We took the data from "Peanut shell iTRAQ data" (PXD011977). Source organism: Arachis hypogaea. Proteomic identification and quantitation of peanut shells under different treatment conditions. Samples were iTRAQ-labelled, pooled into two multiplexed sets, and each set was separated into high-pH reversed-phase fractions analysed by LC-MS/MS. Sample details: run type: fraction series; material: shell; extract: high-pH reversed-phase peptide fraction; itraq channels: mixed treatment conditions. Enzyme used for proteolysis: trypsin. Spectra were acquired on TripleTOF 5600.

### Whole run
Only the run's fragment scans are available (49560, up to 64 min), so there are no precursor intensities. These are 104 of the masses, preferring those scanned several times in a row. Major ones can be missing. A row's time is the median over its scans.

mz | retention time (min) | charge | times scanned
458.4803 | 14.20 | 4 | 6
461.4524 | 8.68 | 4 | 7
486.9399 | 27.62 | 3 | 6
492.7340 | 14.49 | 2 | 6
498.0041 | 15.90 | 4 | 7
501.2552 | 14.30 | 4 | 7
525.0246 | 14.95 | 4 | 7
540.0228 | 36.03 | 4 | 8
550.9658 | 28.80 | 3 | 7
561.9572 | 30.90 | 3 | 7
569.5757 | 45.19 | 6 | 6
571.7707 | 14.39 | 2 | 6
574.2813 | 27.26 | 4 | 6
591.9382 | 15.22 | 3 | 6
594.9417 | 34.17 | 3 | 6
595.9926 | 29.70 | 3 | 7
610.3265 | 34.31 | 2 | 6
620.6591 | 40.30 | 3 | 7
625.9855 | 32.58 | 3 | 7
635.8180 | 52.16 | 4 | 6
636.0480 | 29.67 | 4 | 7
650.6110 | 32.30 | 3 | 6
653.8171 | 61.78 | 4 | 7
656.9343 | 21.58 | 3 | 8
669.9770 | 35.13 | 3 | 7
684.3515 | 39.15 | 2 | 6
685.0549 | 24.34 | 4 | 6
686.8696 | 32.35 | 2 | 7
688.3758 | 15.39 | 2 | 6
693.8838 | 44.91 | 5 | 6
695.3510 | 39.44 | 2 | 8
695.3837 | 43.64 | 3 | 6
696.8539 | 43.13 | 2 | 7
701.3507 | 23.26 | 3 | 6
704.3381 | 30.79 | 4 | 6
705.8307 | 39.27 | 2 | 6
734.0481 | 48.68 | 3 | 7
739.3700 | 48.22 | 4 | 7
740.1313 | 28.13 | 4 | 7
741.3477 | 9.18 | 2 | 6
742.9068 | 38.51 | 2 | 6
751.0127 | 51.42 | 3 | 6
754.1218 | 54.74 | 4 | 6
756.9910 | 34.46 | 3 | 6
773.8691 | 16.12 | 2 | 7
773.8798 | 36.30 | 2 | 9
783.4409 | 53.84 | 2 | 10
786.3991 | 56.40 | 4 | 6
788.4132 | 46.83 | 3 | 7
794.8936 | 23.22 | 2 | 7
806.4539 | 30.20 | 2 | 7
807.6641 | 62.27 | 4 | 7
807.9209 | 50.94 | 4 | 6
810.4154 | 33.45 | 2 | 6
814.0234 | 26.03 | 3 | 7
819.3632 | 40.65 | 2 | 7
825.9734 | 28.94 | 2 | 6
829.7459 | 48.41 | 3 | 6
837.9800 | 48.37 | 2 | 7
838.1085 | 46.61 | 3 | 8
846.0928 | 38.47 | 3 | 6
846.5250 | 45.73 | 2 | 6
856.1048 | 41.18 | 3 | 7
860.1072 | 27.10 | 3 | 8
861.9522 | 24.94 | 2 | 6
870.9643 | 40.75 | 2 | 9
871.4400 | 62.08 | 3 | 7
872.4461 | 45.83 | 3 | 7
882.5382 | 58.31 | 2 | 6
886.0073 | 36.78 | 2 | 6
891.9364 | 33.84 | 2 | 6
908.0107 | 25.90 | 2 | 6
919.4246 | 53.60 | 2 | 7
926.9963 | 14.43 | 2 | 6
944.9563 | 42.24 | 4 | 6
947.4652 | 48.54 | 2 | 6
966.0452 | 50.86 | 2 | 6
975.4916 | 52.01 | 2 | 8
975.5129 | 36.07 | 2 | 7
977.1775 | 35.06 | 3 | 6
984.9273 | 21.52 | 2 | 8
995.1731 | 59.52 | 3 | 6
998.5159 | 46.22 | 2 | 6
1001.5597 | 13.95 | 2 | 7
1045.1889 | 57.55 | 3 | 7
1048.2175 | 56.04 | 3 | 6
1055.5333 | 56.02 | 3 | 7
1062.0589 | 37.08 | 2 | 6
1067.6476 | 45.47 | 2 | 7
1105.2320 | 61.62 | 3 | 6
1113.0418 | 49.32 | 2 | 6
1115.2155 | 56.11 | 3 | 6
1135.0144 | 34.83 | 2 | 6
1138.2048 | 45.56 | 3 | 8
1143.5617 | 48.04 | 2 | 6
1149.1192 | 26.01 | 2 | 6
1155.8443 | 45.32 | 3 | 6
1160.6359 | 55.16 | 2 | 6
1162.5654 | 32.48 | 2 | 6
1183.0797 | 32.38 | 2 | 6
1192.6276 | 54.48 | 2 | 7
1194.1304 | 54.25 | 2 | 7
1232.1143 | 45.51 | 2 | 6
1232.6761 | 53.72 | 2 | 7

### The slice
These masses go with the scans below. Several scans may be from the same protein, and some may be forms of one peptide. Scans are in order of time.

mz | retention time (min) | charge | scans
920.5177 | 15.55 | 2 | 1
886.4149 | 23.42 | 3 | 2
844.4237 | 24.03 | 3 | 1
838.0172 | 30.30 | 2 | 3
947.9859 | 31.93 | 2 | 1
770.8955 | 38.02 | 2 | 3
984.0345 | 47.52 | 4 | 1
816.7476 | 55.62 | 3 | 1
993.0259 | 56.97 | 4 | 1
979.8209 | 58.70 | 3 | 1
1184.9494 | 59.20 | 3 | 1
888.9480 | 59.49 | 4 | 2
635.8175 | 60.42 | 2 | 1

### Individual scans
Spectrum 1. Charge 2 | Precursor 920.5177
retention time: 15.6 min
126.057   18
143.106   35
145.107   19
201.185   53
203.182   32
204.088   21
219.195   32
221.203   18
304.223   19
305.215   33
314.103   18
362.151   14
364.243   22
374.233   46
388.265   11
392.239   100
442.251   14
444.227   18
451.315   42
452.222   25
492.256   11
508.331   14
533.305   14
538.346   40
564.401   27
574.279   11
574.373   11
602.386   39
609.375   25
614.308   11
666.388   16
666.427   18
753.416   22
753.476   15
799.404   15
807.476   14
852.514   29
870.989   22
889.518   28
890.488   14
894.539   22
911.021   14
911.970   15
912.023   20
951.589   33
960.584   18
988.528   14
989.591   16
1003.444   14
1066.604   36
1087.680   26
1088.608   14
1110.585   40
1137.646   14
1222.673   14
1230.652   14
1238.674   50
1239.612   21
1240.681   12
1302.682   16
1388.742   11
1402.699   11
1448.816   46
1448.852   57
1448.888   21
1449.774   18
Sequence: [iTRAQ8plex]-SPITADVVSGASK[iTRAQ8plex] [firm]
What each peak is: {"451.315": "y1+", "538.346": "y2+", "609.375": "y3+", "666.427": "y4+", "753.416": "y5+", "852.514": "y6+", "951.589": "y7+", "1066.604": "y8+", "1137.646": "y9+", "1238.674": "y10+", "1448.816": "y12+", "392.239": "b1+", "602.386": "b3+", "889.518": "b6+", "988.528": "b7+", "1302.682": "b11+", "364.243": "a1+", "574.373": "a3+", "912.023": "precursor-NH3++", "305.215": "cleaved tag"}

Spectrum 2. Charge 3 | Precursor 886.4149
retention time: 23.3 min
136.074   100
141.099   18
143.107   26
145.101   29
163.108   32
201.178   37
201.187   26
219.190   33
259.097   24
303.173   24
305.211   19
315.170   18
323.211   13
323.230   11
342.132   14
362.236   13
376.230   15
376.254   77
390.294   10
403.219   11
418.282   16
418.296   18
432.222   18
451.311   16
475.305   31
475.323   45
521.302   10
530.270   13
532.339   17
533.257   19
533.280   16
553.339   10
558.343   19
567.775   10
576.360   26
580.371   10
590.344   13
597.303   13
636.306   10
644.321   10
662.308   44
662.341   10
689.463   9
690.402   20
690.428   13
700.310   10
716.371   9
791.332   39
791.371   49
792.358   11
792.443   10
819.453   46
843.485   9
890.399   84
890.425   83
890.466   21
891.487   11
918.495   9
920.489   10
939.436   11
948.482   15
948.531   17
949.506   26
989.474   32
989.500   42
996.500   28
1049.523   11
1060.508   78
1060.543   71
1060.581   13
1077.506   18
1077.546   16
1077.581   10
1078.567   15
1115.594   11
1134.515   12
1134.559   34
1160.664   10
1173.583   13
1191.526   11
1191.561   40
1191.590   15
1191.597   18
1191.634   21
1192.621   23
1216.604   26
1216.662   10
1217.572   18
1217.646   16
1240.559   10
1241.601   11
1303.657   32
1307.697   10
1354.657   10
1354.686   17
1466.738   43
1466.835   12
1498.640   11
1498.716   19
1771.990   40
Sequence: [iTRAQ8plex]-AVTNEEEGGYSGVAVVEETEAGR [firm]
What each peak is: {"303.173": "y3+", "432.222": "y4+", "533.257": "y5+", "662.308": "y6+", "791.371": "y7+", "890.425": "y8+", "989.500": "y9+", "1060.543": "y10+", "1216.604": "y12+", "1303.657": "y13+", "1466.738": "y14+", "376.254": "b1+", "475.323": "b2+", "576.360": "b3+", "690.402": "b4+", "819.453": "b5+", "948.482": "b6+", "1077.546": "b7+", "1134.559": "b8+", "1191.590": "b9+", "1354.657": "b10+", "1498.716": "b12+", "644.321": "y6-H2O+", "558.343": "b3-H2O+", "1060.508": "b7-NH3+", "1173.583": "b9-H2O+", "259.097": "int. EE", "315.170": "int. VTN", "136.074": "Y immonium", "305.211": "cleaved tag", "1078.567": "b7+ 13C"}

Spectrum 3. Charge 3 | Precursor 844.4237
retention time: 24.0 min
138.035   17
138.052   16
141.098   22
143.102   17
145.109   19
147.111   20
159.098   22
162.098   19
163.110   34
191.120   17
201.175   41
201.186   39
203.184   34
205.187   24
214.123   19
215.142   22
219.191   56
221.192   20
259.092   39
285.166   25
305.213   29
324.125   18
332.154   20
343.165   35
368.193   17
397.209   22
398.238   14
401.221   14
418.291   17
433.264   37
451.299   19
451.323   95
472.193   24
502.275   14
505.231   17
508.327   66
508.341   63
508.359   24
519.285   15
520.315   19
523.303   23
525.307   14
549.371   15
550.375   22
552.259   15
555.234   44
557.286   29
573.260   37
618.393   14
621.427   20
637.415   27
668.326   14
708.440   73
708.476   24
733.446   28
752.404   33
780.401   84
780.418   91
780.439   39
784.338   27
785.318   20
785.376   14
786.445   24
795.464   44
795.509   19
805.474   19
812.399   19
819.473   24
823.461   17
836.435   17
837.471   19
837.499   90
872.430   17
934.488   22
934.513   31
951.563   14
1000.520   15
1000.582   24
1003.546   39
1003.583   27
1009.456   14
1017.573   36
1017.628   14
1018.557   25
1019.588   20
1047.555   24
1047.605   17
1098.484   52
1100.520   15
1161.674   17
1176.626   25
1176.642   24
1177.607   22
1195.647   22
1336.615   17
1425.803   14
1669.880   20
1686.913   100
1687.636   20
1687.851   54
Sequence: [iTRAQ8plex]-GASPYPGLEC[Carbamidomethyl]SGTIESIGK[iTRAQ8plex] [firm]
What each peak is: {"451.323": "y1+", "508.341": "y2+", "621.427": "y3+", "708.440": "y4+", "837.499": "y5+", "1195.647": "y9+", "433.264": "b2+", "520.315": "b3+", "780.418": "b5+", "934.488": "b7+", "1047.555": "b8+", "1176.626": "b9+", "1336.615": "b10+", "819.473": "y5-H2O+", "502.275": "b3-H2O+", "1019.588": "a8+", "397.209": "int. PGLE", "305.213": "cleaved tag"}

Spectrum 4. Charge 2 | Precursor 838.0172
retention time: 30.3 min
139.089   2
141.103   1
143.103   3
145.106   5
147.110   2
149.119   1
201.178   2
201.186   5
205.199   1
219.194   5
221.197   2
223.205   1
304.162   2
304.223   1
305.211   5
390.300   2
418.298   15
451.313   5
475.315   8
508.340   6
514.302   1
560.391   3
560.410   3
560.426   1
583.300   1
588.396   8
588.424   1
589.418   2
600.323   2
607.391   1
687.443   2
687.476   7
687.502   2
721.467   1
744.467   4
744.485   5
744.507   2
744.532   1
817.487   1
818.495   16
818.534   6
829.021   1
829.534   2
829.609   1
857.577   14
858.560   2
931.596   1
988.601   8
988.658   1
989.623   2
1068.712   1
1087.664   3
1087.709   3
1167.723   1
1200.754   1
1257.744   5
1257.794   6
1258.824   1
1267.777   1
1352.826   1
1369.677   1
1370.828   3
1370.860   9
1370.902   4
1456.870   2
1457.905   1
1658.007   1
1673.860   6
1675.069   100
Sequence: [iTRAQ8plex]-IGIVGLPNVGK[iTRAQ8plex] [firm]
What each peak is: {"451.313": "y1+", "508.340": "y2+", "607.391": "y3+", "721.467": "y4+", "818.495": "y5+", "931.596": "y6+", "988.601": "y7+", "1087.664": "y8+", "1200.754": "y9+", "1257.794": "y10+", "418.298": "b1+", "475.315": "b2+", "588.396": "b3+", "687.476": "b4+", "744.485": "b5+", "857.577": "b6+", "1068.712": "b8+", "1167.723": "b9+", "390.300": "a1+", "560.410": "a3+", "829.021": "precursor-H2O++", "829.534": "precursor-NH3++", "1675.069": "precursor+", "305.211": "cleaved tag"}

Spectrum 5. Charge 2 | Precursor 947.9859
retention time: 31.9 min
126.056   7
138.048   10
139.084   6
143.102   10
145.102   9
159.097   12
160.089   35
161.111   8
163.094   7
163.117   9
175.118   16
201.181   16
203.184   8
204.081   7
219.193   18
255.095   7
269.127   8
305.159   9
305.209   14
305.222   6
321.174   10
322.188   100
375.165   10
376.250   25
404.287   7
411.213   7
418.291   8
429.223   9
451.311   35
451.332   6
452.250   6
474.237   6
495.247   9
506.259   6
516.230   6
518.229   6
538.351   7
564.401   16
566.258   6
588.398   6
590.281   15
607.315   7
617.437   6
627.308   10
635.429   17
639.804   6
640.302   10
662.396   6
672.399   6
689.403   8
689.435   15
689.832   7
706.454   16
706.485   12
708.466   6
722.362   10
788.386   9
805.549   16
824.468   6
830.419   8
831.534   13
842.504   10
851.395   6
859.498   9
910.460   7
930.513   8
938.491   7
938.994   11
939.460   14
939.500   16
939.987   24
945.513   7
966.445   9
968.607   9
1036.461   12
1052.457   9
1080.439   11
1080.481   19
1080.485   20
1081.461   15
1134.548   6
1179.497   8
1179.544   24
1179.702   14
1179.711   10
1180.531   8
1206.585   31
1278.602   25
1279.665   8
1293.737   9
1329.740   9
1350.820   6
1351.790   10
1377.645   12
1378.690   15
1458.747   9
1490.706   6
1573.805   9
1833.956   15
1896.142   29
Sequence: [iTRAQ8plex]-LRDGLPLMEEDFR [firm]
What each peak is: {"175.118": "y1+", "322.188": "y2+", "566.258": "y4+", "939.460": "y7+", "1036.461": "y8+", "1206.585": "y10+", "418.291": "b1+", "689.435": "b3+", "859.498": "b5+", "1329.740": "b9+", "1458.747": "b10+", "1573.805": "b11+", "305.159": "y2-NH3+", "672.399": "b3-NH3+", "842.504": "b5-NH3+", "831.534": "a5+", "938.994": "precursor-H2O++", "939.500": "precursor-NH3++", "305.209": "cleaved tag", "939.987": "precursor-NH3++ 13C"}

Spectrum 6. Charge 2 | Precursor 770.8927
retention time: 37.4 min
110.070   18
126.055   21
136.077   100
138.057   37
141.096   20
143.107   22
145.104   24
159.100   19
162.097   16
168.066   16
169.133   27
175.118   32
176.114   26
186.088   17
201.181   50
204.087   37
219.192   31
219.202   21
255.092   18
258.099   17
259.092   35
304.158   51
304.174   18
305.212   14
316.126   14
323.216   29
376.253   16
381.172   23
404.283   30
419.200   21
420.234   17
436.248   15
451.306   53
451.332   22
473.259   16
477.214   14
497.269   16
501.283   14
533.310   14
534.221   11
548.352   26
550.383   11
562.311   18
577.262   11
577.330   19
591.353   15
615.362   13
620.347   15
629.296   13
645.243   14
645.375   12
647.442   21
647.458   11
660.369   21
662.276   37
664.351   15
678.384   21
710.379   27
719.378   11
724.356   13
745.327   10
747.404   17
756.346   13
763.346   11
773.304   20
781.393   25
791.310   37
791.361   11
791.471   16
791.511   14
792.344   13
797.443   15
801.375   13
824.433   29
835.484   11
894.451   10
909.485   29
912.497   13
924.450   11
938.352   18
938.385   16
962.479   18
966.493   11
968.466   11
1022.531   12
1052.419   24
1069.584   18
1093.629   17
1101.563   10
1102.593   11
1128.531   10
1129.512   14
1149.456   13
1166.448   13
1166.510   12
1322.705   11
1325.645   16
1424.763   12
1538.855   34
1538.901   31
Sequence: no confident match

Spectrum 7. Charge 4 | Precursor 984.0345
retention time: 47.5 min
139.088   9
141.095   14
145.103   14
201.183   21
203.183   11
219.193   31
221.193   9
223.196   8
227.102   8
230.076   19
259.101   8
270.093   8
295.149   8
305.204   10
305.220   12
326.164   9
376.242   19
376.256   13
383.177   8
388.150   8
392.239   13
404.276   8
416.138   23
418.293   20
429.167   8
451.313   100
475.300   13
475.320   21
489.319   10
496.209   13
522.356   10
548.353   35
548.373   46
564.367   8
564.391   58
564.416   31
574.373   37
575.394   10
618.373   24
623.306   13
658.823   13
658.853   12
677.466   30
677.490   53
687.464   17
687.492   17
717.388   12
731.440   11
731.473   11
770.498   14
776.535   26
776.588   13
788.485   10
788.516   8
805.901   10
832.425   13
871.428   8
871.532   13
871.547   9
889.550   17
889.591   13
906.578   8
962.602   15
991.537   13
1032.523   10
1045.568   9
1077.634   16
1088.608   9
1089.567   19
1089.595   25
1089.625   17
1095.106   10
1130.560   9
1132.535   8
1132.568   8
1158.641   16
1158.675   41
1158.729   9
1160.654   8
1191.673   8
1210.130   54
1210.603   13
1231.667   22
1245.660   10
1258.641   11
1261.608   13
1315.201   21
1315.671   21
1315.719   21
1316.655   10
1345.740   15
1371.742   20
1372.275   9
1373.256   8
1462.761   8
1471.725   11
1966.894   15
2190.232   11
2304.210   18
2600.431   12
Sequence: [iTRAQ8plex]-AVVITTPGDPEVLQLHDVDDPLINDGEVLIK[iTRAQ8plex] [firm]
What each peak is: {"451.313": "y1+", "564.391": "y2+", "677.490": "y3+", "776.535": "y4+", "962.602": "y6+", "1077.634": "y7+", "1191.673": "y8+", "376.256": "b1+", "475.320": "b2+", "574.373": "b3+", "687.464": "b4+", "788.516": "b5+", "889.550": "b6+", "1158.675": "b9+", "1045.568": "b17++", "1095.106": "b18++", "2304.210": "b19+", "1210.130": "b20++", "1258.641": "b21++", "1315.201": "b22++", "1371.742": "b23++", "1160.654": "y18-NH3++", "770.498": "b5-H2O+", "871.547": "b6-H2O+", "326.164": "int. PEV", "416.138": "int. NDGE", "305.204": "cleaved tag", "1315.719": "b22++ 13C"}

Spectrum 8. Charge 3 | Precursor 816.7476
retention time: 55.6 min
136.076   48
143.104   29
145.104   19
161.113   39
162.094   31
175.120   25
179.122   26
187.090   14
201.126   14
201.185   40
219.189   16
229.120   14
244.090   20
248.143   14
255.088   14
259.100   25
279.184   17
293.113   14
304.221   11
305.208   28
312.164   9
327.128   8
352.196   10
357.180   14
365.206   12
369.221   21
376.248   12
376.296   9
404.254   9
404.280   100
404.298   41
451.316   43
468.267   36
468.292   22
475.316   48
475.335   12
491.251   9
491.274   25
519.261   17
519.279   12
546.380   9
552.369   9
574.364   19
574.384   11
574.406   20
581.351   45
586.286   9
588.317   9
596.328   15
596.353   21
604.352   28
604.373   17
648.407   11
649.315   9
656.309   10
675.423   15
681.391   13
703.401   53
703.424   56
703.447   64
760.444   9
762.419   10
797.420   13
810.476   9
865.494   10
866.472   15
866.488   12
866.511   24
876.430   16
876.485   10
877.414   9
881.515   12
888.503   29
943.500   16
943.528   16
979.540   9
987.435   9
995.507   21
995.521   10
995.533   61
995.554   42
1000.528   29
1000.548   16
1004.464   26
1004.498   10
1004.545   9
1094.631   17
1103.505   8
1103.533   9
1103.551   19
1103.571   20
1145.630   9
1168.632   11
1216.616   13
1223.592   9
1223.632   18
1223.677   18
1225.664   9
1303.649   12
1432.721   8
Sequence: [iTRAQ8plex]-VAVEGQQESIVQDIENMVR [firm]
What each peak is: {"175.120": "y1+", "519.279": "y4+", "876.430": "y7+", "1004.498": "y8+", "1103.551": "y9+", "1216.616": "y10+", "1303.649": "y11+", "1432.721": "y12+", "404.280": "b1+", "475.316": "b2+", "574.384": "b3+", "703.424": "b4+", "760.444": "b5+", "888.503": "b6+", "1145.630": "b8+", "987.435": "y8-NH3+", "376.296": "a1+", "546.380": "a3+", "675.423": "a4+", "357.180": "int. QDI", "305.208": "cleaved tag"}
Probably co-isolated: [iTRAQ8plex]-ADLVYEVELIGFDETK[iTRAQ8plex]/3 at m/z 817.09, with y1+ 451.316, b2+ 491.274, y2+ 552.369, b3+ 604.352, b5+ 866.488, y5+ 943.500, b6+ 995.533, y6+ 1000.528, b8+ 1223.632

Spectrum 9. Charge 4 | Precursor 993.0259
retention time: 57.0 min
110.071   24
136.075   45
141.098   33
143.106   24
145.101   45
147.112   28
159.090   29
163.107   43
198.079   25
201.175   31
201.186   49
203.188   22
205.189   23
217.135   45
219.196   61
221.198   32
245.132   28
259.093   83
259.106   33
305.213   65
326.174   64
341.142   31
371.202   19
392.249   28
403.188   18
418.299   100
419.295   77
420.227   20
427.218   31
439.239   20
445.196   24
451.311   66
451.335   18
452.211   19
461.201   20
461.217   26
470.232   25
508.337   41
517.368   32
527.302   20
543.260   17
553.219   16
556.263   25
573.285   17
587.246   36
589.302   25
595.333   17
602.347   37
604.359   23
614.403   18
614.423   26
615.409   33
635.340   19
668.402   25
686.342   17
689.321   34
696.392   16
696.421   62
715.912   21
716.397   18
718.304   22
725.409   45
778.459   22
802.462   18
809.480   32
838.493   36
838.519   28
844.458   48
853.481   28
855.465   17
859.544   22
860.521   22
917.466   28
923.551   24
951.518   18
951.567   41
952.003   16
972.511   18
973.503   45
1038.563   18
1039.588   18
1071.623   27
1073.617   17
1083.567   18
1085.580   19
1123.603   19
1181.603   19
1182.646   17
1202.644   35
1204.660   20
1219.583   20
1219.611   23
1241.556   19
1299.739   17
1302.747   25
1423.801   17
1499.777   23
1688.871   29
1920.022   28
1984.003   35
Sequence: [iTRAQ8plex]-SYLGIIHDVQSSTLTPLDIPFTDLDNITSGK[iTRAQ8plex] [firm]
What each peak is: {"451.311": "y1+", "508.337": "y2+", "696.421": "y4+", "809.480": "y5+", "923.551": "y6+", "1038.563": "y7+", "392.249": "b1+", "668.402": "b3+", "725.409": "b4+", "838.493": "b5+", "951.567": "b6+", "602.347": "b8++", "1302.747": "b9+", "715.912": "b10++", "853.481": "b13++", "1920.022": "b15+", "1123.603": "y18-H2O++", "1499.777": "b11-H2O+", "1688.871": "b13-NH3+", "844.458": "b13-H2O++", "951.518": "b15-H2O++", "952.003": "b15-NH3++", "527.302": "a2+", "326.174": "int. PLD", "427.218": "int. TPLD", "445.196": "int. TDLD", "461.201": "int. PFTD", "689.321": "int. PFTDLD", "110.071": "H immonium", "136.075": "Y immonium", "305.213": "cleaved tag"}

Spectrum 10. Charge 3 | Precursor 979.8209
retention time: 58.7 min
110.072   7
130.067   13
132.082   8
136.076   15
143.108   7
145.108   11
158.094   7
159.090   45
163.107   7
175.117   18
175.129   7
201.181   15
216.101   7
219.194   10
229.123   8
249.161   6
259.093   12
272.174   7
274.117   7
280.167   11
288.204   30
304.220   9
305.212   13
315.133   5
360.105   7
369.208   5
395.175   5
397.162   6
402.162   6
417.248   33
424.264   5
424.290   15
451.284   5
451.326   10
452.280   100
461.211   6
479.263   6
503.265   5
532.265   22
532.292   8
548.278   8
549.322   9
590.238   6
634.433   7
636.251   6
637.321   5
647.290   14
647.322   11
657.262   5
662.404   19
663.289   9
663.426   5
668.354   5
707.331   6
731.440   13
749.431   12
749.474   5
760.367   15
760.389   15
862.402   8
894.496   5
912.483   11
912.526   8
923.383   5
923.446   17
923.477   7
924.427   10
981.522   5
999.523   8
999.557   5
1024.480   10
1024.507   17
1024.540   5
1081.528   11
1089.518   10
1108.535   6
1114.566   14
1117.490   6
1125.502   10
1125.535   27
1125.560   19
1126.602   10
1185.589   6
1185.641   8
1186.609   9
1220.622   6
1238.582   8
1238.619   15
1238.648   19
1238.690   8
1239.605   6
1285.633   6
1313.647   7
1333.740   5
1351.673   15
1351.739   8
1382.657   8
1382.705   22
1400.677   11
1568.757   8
Sequence: [iTRAQ8plex]-FPISYSN[Deamidated]AQSWLLTTYLDDELR [firm]
What each peak is: {"175.117": "y1+", "288.204": "y2+", "417.248": "y3+", "532.265": "y4+", "647.290": "y5+", "760.389": "y6+", "923.446": "y7+", "1024.507": "y8+", "1125.535": "y9+", "1238.619": "y10+", "1351.739": "y11+", "912.483": "y15++", "452.280": "b1+", "549.322": "b2+", "662.404": "b3+", "749.431": "b4+", "912.526": "b5+", "999.557": "b6+", "1114.566": "b7+", "1185.589": "b8+", "1313.647": "b9+", "1400.677": "b10+", "158.094": "y1-NH3+", "1108.535": "y9-NH3+", "1220.622": "y10-H2O+", "1333.740": "y11-H2O+", "1186.609": "y20-NH3++", "731.440": "b4-H2O+", "894.496": "b5-H2O+", "981.522": "b6-H2O+", "1382.705": "b10-H2O+", "1568.757": "b11-H2O+", "424.290": "a1+", "634.433": "a3+", "274.117": "int. SW", "315.133": "int. N[Deamidated]AQ", "360.105": "int. DDE", "402.162": "int. SN[Deamidated]AQ", "663.289": "int. PISYSN[Deamidated]", "136.076": "Y immonium", "159.090": "W immonium", "305.212": "cleaved tag", "1239.605": "y10+ 13C"}

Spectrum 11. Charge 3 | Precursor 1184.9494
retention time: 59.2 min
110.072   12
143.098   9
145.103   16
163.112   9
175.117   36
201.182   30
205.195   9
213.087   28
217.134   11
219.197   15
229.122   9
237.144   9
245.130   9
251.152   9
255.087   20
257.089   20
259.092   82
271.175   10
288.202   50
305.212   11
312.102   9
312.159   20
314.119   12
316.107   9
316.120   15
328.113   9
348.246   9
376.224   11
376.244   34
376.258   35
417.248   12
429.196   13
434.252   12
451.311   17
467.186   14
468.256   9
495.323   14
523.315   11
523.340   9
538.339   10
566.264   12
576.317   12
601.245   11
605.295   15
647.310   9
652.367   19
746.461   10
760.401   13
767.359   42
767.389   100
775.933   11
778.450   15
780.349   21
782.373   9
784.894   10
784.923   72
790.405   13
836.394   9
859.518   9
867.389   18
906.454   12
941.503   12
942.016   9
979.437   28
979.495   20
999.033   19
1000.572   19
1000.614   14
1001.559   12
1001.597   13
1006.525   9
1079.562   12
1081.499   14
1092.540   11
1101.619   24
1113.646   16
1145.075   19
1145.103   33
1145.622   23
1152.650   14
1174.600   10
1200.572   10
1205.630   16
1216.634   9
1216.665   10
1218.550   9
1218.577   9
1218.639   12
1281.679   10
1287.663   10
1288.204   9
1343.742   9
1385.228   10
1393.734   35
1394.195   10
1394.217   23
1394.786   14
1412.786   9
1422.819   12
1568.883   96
Sequence: [iTRAQ8plex]-AFEDPDIIHVDDVVDPVRDLEVITEELR [firm]
What each peak is: {"175.117": "y1+", "288.202": "y2+", "417.248": "y3+", "647.310": "y5+", "760.401": "y6+", "859.518": "y7+", "1101.619": "y9+", "1216.634": "y10+", "1568.883": "y13+", "784.923": "y13++", "941.503": "y16++", "999.033": "y17++", "1174.600": "y20++", "1287.663": "y22++", "1393.734": "y24++", "376.244": "b1+", "523.315": "b2+", "652.367": "b3+", "767.389": "b4+", "979.495": "b6+", "1092.540": "b7+", "1205.630": "b8+", "836.394": "b12++", "271.175": "y2-NH3+", "775.933": "y13-H2O++", "1385.228": "y24-NH3++", "348.246": "a1+", "495.323": "a2+", "312.159": "int. VDP", "328.113": "int. DPD", "429.196": "int. VDDV", "467.186": "int. HVDD", "468.256": "int. DPVR", "576.317": "int. PDIIH", "110.072": "H immonium", "305.212": "cleaved tag", "942.016": "y16++ 13C", "1394.217": "y24++ 13C"}

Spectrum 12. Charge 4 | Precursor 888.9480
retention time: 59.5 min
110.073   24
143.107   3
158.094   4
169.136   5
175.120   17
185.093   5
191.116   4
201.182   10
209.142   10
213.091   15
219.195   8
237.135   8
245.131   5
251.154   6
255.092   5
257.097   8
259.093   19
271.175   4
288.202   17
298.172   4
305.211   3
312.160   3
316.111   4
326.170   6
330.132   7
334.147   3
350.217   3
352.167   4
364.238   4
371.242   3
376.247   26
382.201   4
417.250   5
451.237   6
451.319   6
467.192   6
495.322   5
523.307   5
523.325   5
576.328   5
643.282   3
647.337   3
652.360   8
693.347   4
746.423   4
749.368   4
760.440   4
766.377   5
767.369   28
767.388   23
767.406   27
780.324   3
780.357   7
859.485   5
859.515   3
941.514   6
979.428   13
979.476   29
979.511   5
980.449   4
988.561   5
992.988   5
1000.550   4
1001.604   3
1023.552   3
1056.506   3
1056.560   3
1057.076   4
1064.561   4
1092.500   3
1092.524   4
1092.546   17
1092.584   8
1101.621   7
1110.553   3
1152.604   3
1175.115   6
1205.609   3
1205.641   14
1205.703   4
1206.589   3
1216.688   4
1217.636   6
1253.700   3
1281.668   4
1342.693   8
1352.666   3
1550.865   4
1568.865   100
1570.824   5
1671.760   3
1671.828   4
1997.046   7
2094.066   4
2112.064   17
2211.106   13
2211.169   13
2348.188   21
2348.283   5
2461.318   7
Same neutral mass as scan 11, in a different charge state and at about the same time. Shared peaks include scan 11's b7+, b8+, y1+, y2+, y3+, y9+, y13+ and y16++.
Sequence: [iTRAQ8plex]-AFEDPDIIHVDDVVDPVRDLEVITEELR [firm]
What each peak is: {"175.120": "y1+", "288.202": "y2+", "417.250": "y3+", "647.337": "y5+", "760.440": "y6+", "859.485": "y7+", "988.561": "y8+", "1101.621": "y9+", "1216.688": "y10+", "1568.865": "y13+", "941.514": "y16++", "1997.046": "y17+", "2112.064": "y18+", "1056.560": "y18++", "2211.169": "y19+", "2348.188": "y20+", "2461.318": "y21+", "376.247": "b1+", "523.325": "b2+", "652.360": "b3+", "767.388": "b4+", "979.476": "b6+", "1092.546": "b7+", "1205.641": "b8+", "1342.693": "b9+", "1671.828": "b12+", "992.988": "b15++", "158.094": "y1-NH3+", "271.175": "y2-NH3+", "1550.865": "y13-H2O+", "2094.066": "y18-H2O+", "749.368": "b4-H2O+", "1217.636": "b19-H2O++", "495.322": "a2+", "1064.561": "a7+", "185.093": "int. DP-CO", "209.142": "int. HV-CO", "213.091": "int. DP", "237.135": "int. HV", "251.154": "int. IH", "259.093": "int. EE", "312.160": "int. VDP", "326.170": "int. PDI", "330.132": "int. VDD", "350.217": "int. IHV", "352.167": "int. HVD", "364.238": "int. IIH", "467.192": "int. HVDD", "110.073": "H immonium", "305.211": "cleaved tag", "1057.076": "y18++ 13C"}

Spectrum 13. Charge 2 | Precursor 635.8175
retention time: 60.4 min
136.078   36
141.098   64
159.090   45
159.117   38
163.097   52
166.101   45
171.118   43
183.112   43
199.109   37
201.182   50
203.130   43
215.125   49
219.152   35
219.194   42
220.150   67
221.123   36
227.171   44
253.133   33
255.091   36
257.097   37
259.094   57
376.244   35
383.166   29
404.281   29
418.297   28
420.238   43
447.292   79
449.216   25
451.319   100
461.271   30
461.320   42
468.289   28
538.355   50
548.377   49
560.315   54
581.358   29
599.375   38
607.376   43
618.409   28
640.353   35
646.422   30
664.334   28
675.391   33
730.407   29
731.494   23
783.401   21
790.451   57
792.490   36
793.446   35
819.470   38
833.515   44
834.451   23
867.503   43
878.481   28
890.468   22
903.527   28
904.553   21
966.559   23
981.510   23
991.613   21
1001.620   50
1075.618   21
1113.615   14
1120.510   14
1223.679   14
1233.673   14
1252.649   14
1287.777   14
Sequence: unassigned

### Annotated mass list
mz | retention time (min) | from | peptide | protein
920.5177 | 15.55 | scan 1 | [iTRAQ8plex]-SPITADVVSGASK[iTRAQ8plex] | Peptidase S9 prolyl oligopeptidase catalytic domain-containing protein (A0A445APC2)
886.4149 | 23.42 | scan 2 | [iTRAQ8plex]-AVTNEEEGGYSGVAVVEETEAGR | Plastid lipid-associated protein/fibrillin conserved domain-containing protein (A0A445DJV5)
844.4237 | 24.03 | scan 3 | [iTRAQ8plex]-GASPYPGLEC[Carbamidomethyl]SGTIESIGK[iTRAQ8plex] | Enoyl reductase (ER) domain-containing protein (A0A444WY58)
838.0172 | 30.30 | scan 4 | [iTRAQ8plex]-IGIVGLPNVGK[iTRAQ8plex] | Obg-like ATPase 1 (A0A444ZDX5)
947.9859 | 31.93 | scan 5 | [iTRAQ8plex]-LRDGLPLMEEDFR | UDP-glucuronate decarboxylase (A0A445A9Z7)
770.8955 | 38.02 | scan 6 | unlabelled | -
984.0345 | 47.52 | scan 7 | [iTRAQ8plex]-AVVITTPGDPEVLQLHDVDDPLINDGEVLIK[iTRAQ8plex] | Enoyl reductase (ER) domain-containing protein (A0A444WY58)
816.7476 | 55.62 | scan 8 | [iTRAQ8plex]-VAVEGQQESIVQDIENMVR | Dynamin-related protein 1E (A0A444XEG6)
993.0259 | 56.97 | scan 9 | [iTRAQ8plex]-SYLGIIHDVQSSTLTPLDIPFTDLDNITSGK[iTRAQ8plex] | Peptidase S9 prolyl oligopeptidase catalytic domain-containing protein (A0A445APC2)
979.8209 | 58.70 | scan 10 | [iTRAQ8plex]-FPISYSN[Deamidated]AQSWLLTTYLDDELR | Plastid lipid-associated protein/fibrillin conserved domain-containing protein (A0A445DJV5)
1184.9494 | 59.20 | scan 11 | [iTRAQ8plex]-AFEDPDIIHVDDVVDPVRDLEVITEELR | Obg-like ATPase 1 (A0A444ZDX5)
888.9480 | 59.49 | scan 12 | [iTRAQ8plex]-AFEDPDIIHVDDVVDPVRDLEVITEELR | Obg-like ATPase 1 (A0A444ZDX5)
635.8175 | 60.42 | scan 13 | unlabelled | -

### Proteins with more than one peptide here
- Scans 1 and 9: 2 peptides of Peptidase S9 prolyl oligopeptidase catalytic domain-containing protein (Ahy_B01g052354, A0A445APC2). These scans cover residues 85-97 and 389-419 of its 770 residues.
- Scans 2 and 10: 2 peptides of Plastid lipid-associated protein/fibrillin conserved domain-containing protein (Ahy_A04g021162, A0A445DJV5). These scans cover residues 64-86 and 268-289 of its 310 residues.
- Scans 3 and 7: 2 peptides of Enoyl reductase (ER) domain-containing protein (Ahy_B10g100987, A0A444WY58). These scans cover residues 46-76 and 421-439 of its 690 residues.
- Scans 4, 11 and 12: 2 peptides of Obg-like ATPase 1 (Ahy_B04g069871, A0A444ZDX5). These scans cover residues 27-37 and 128-155 of its 394 residues.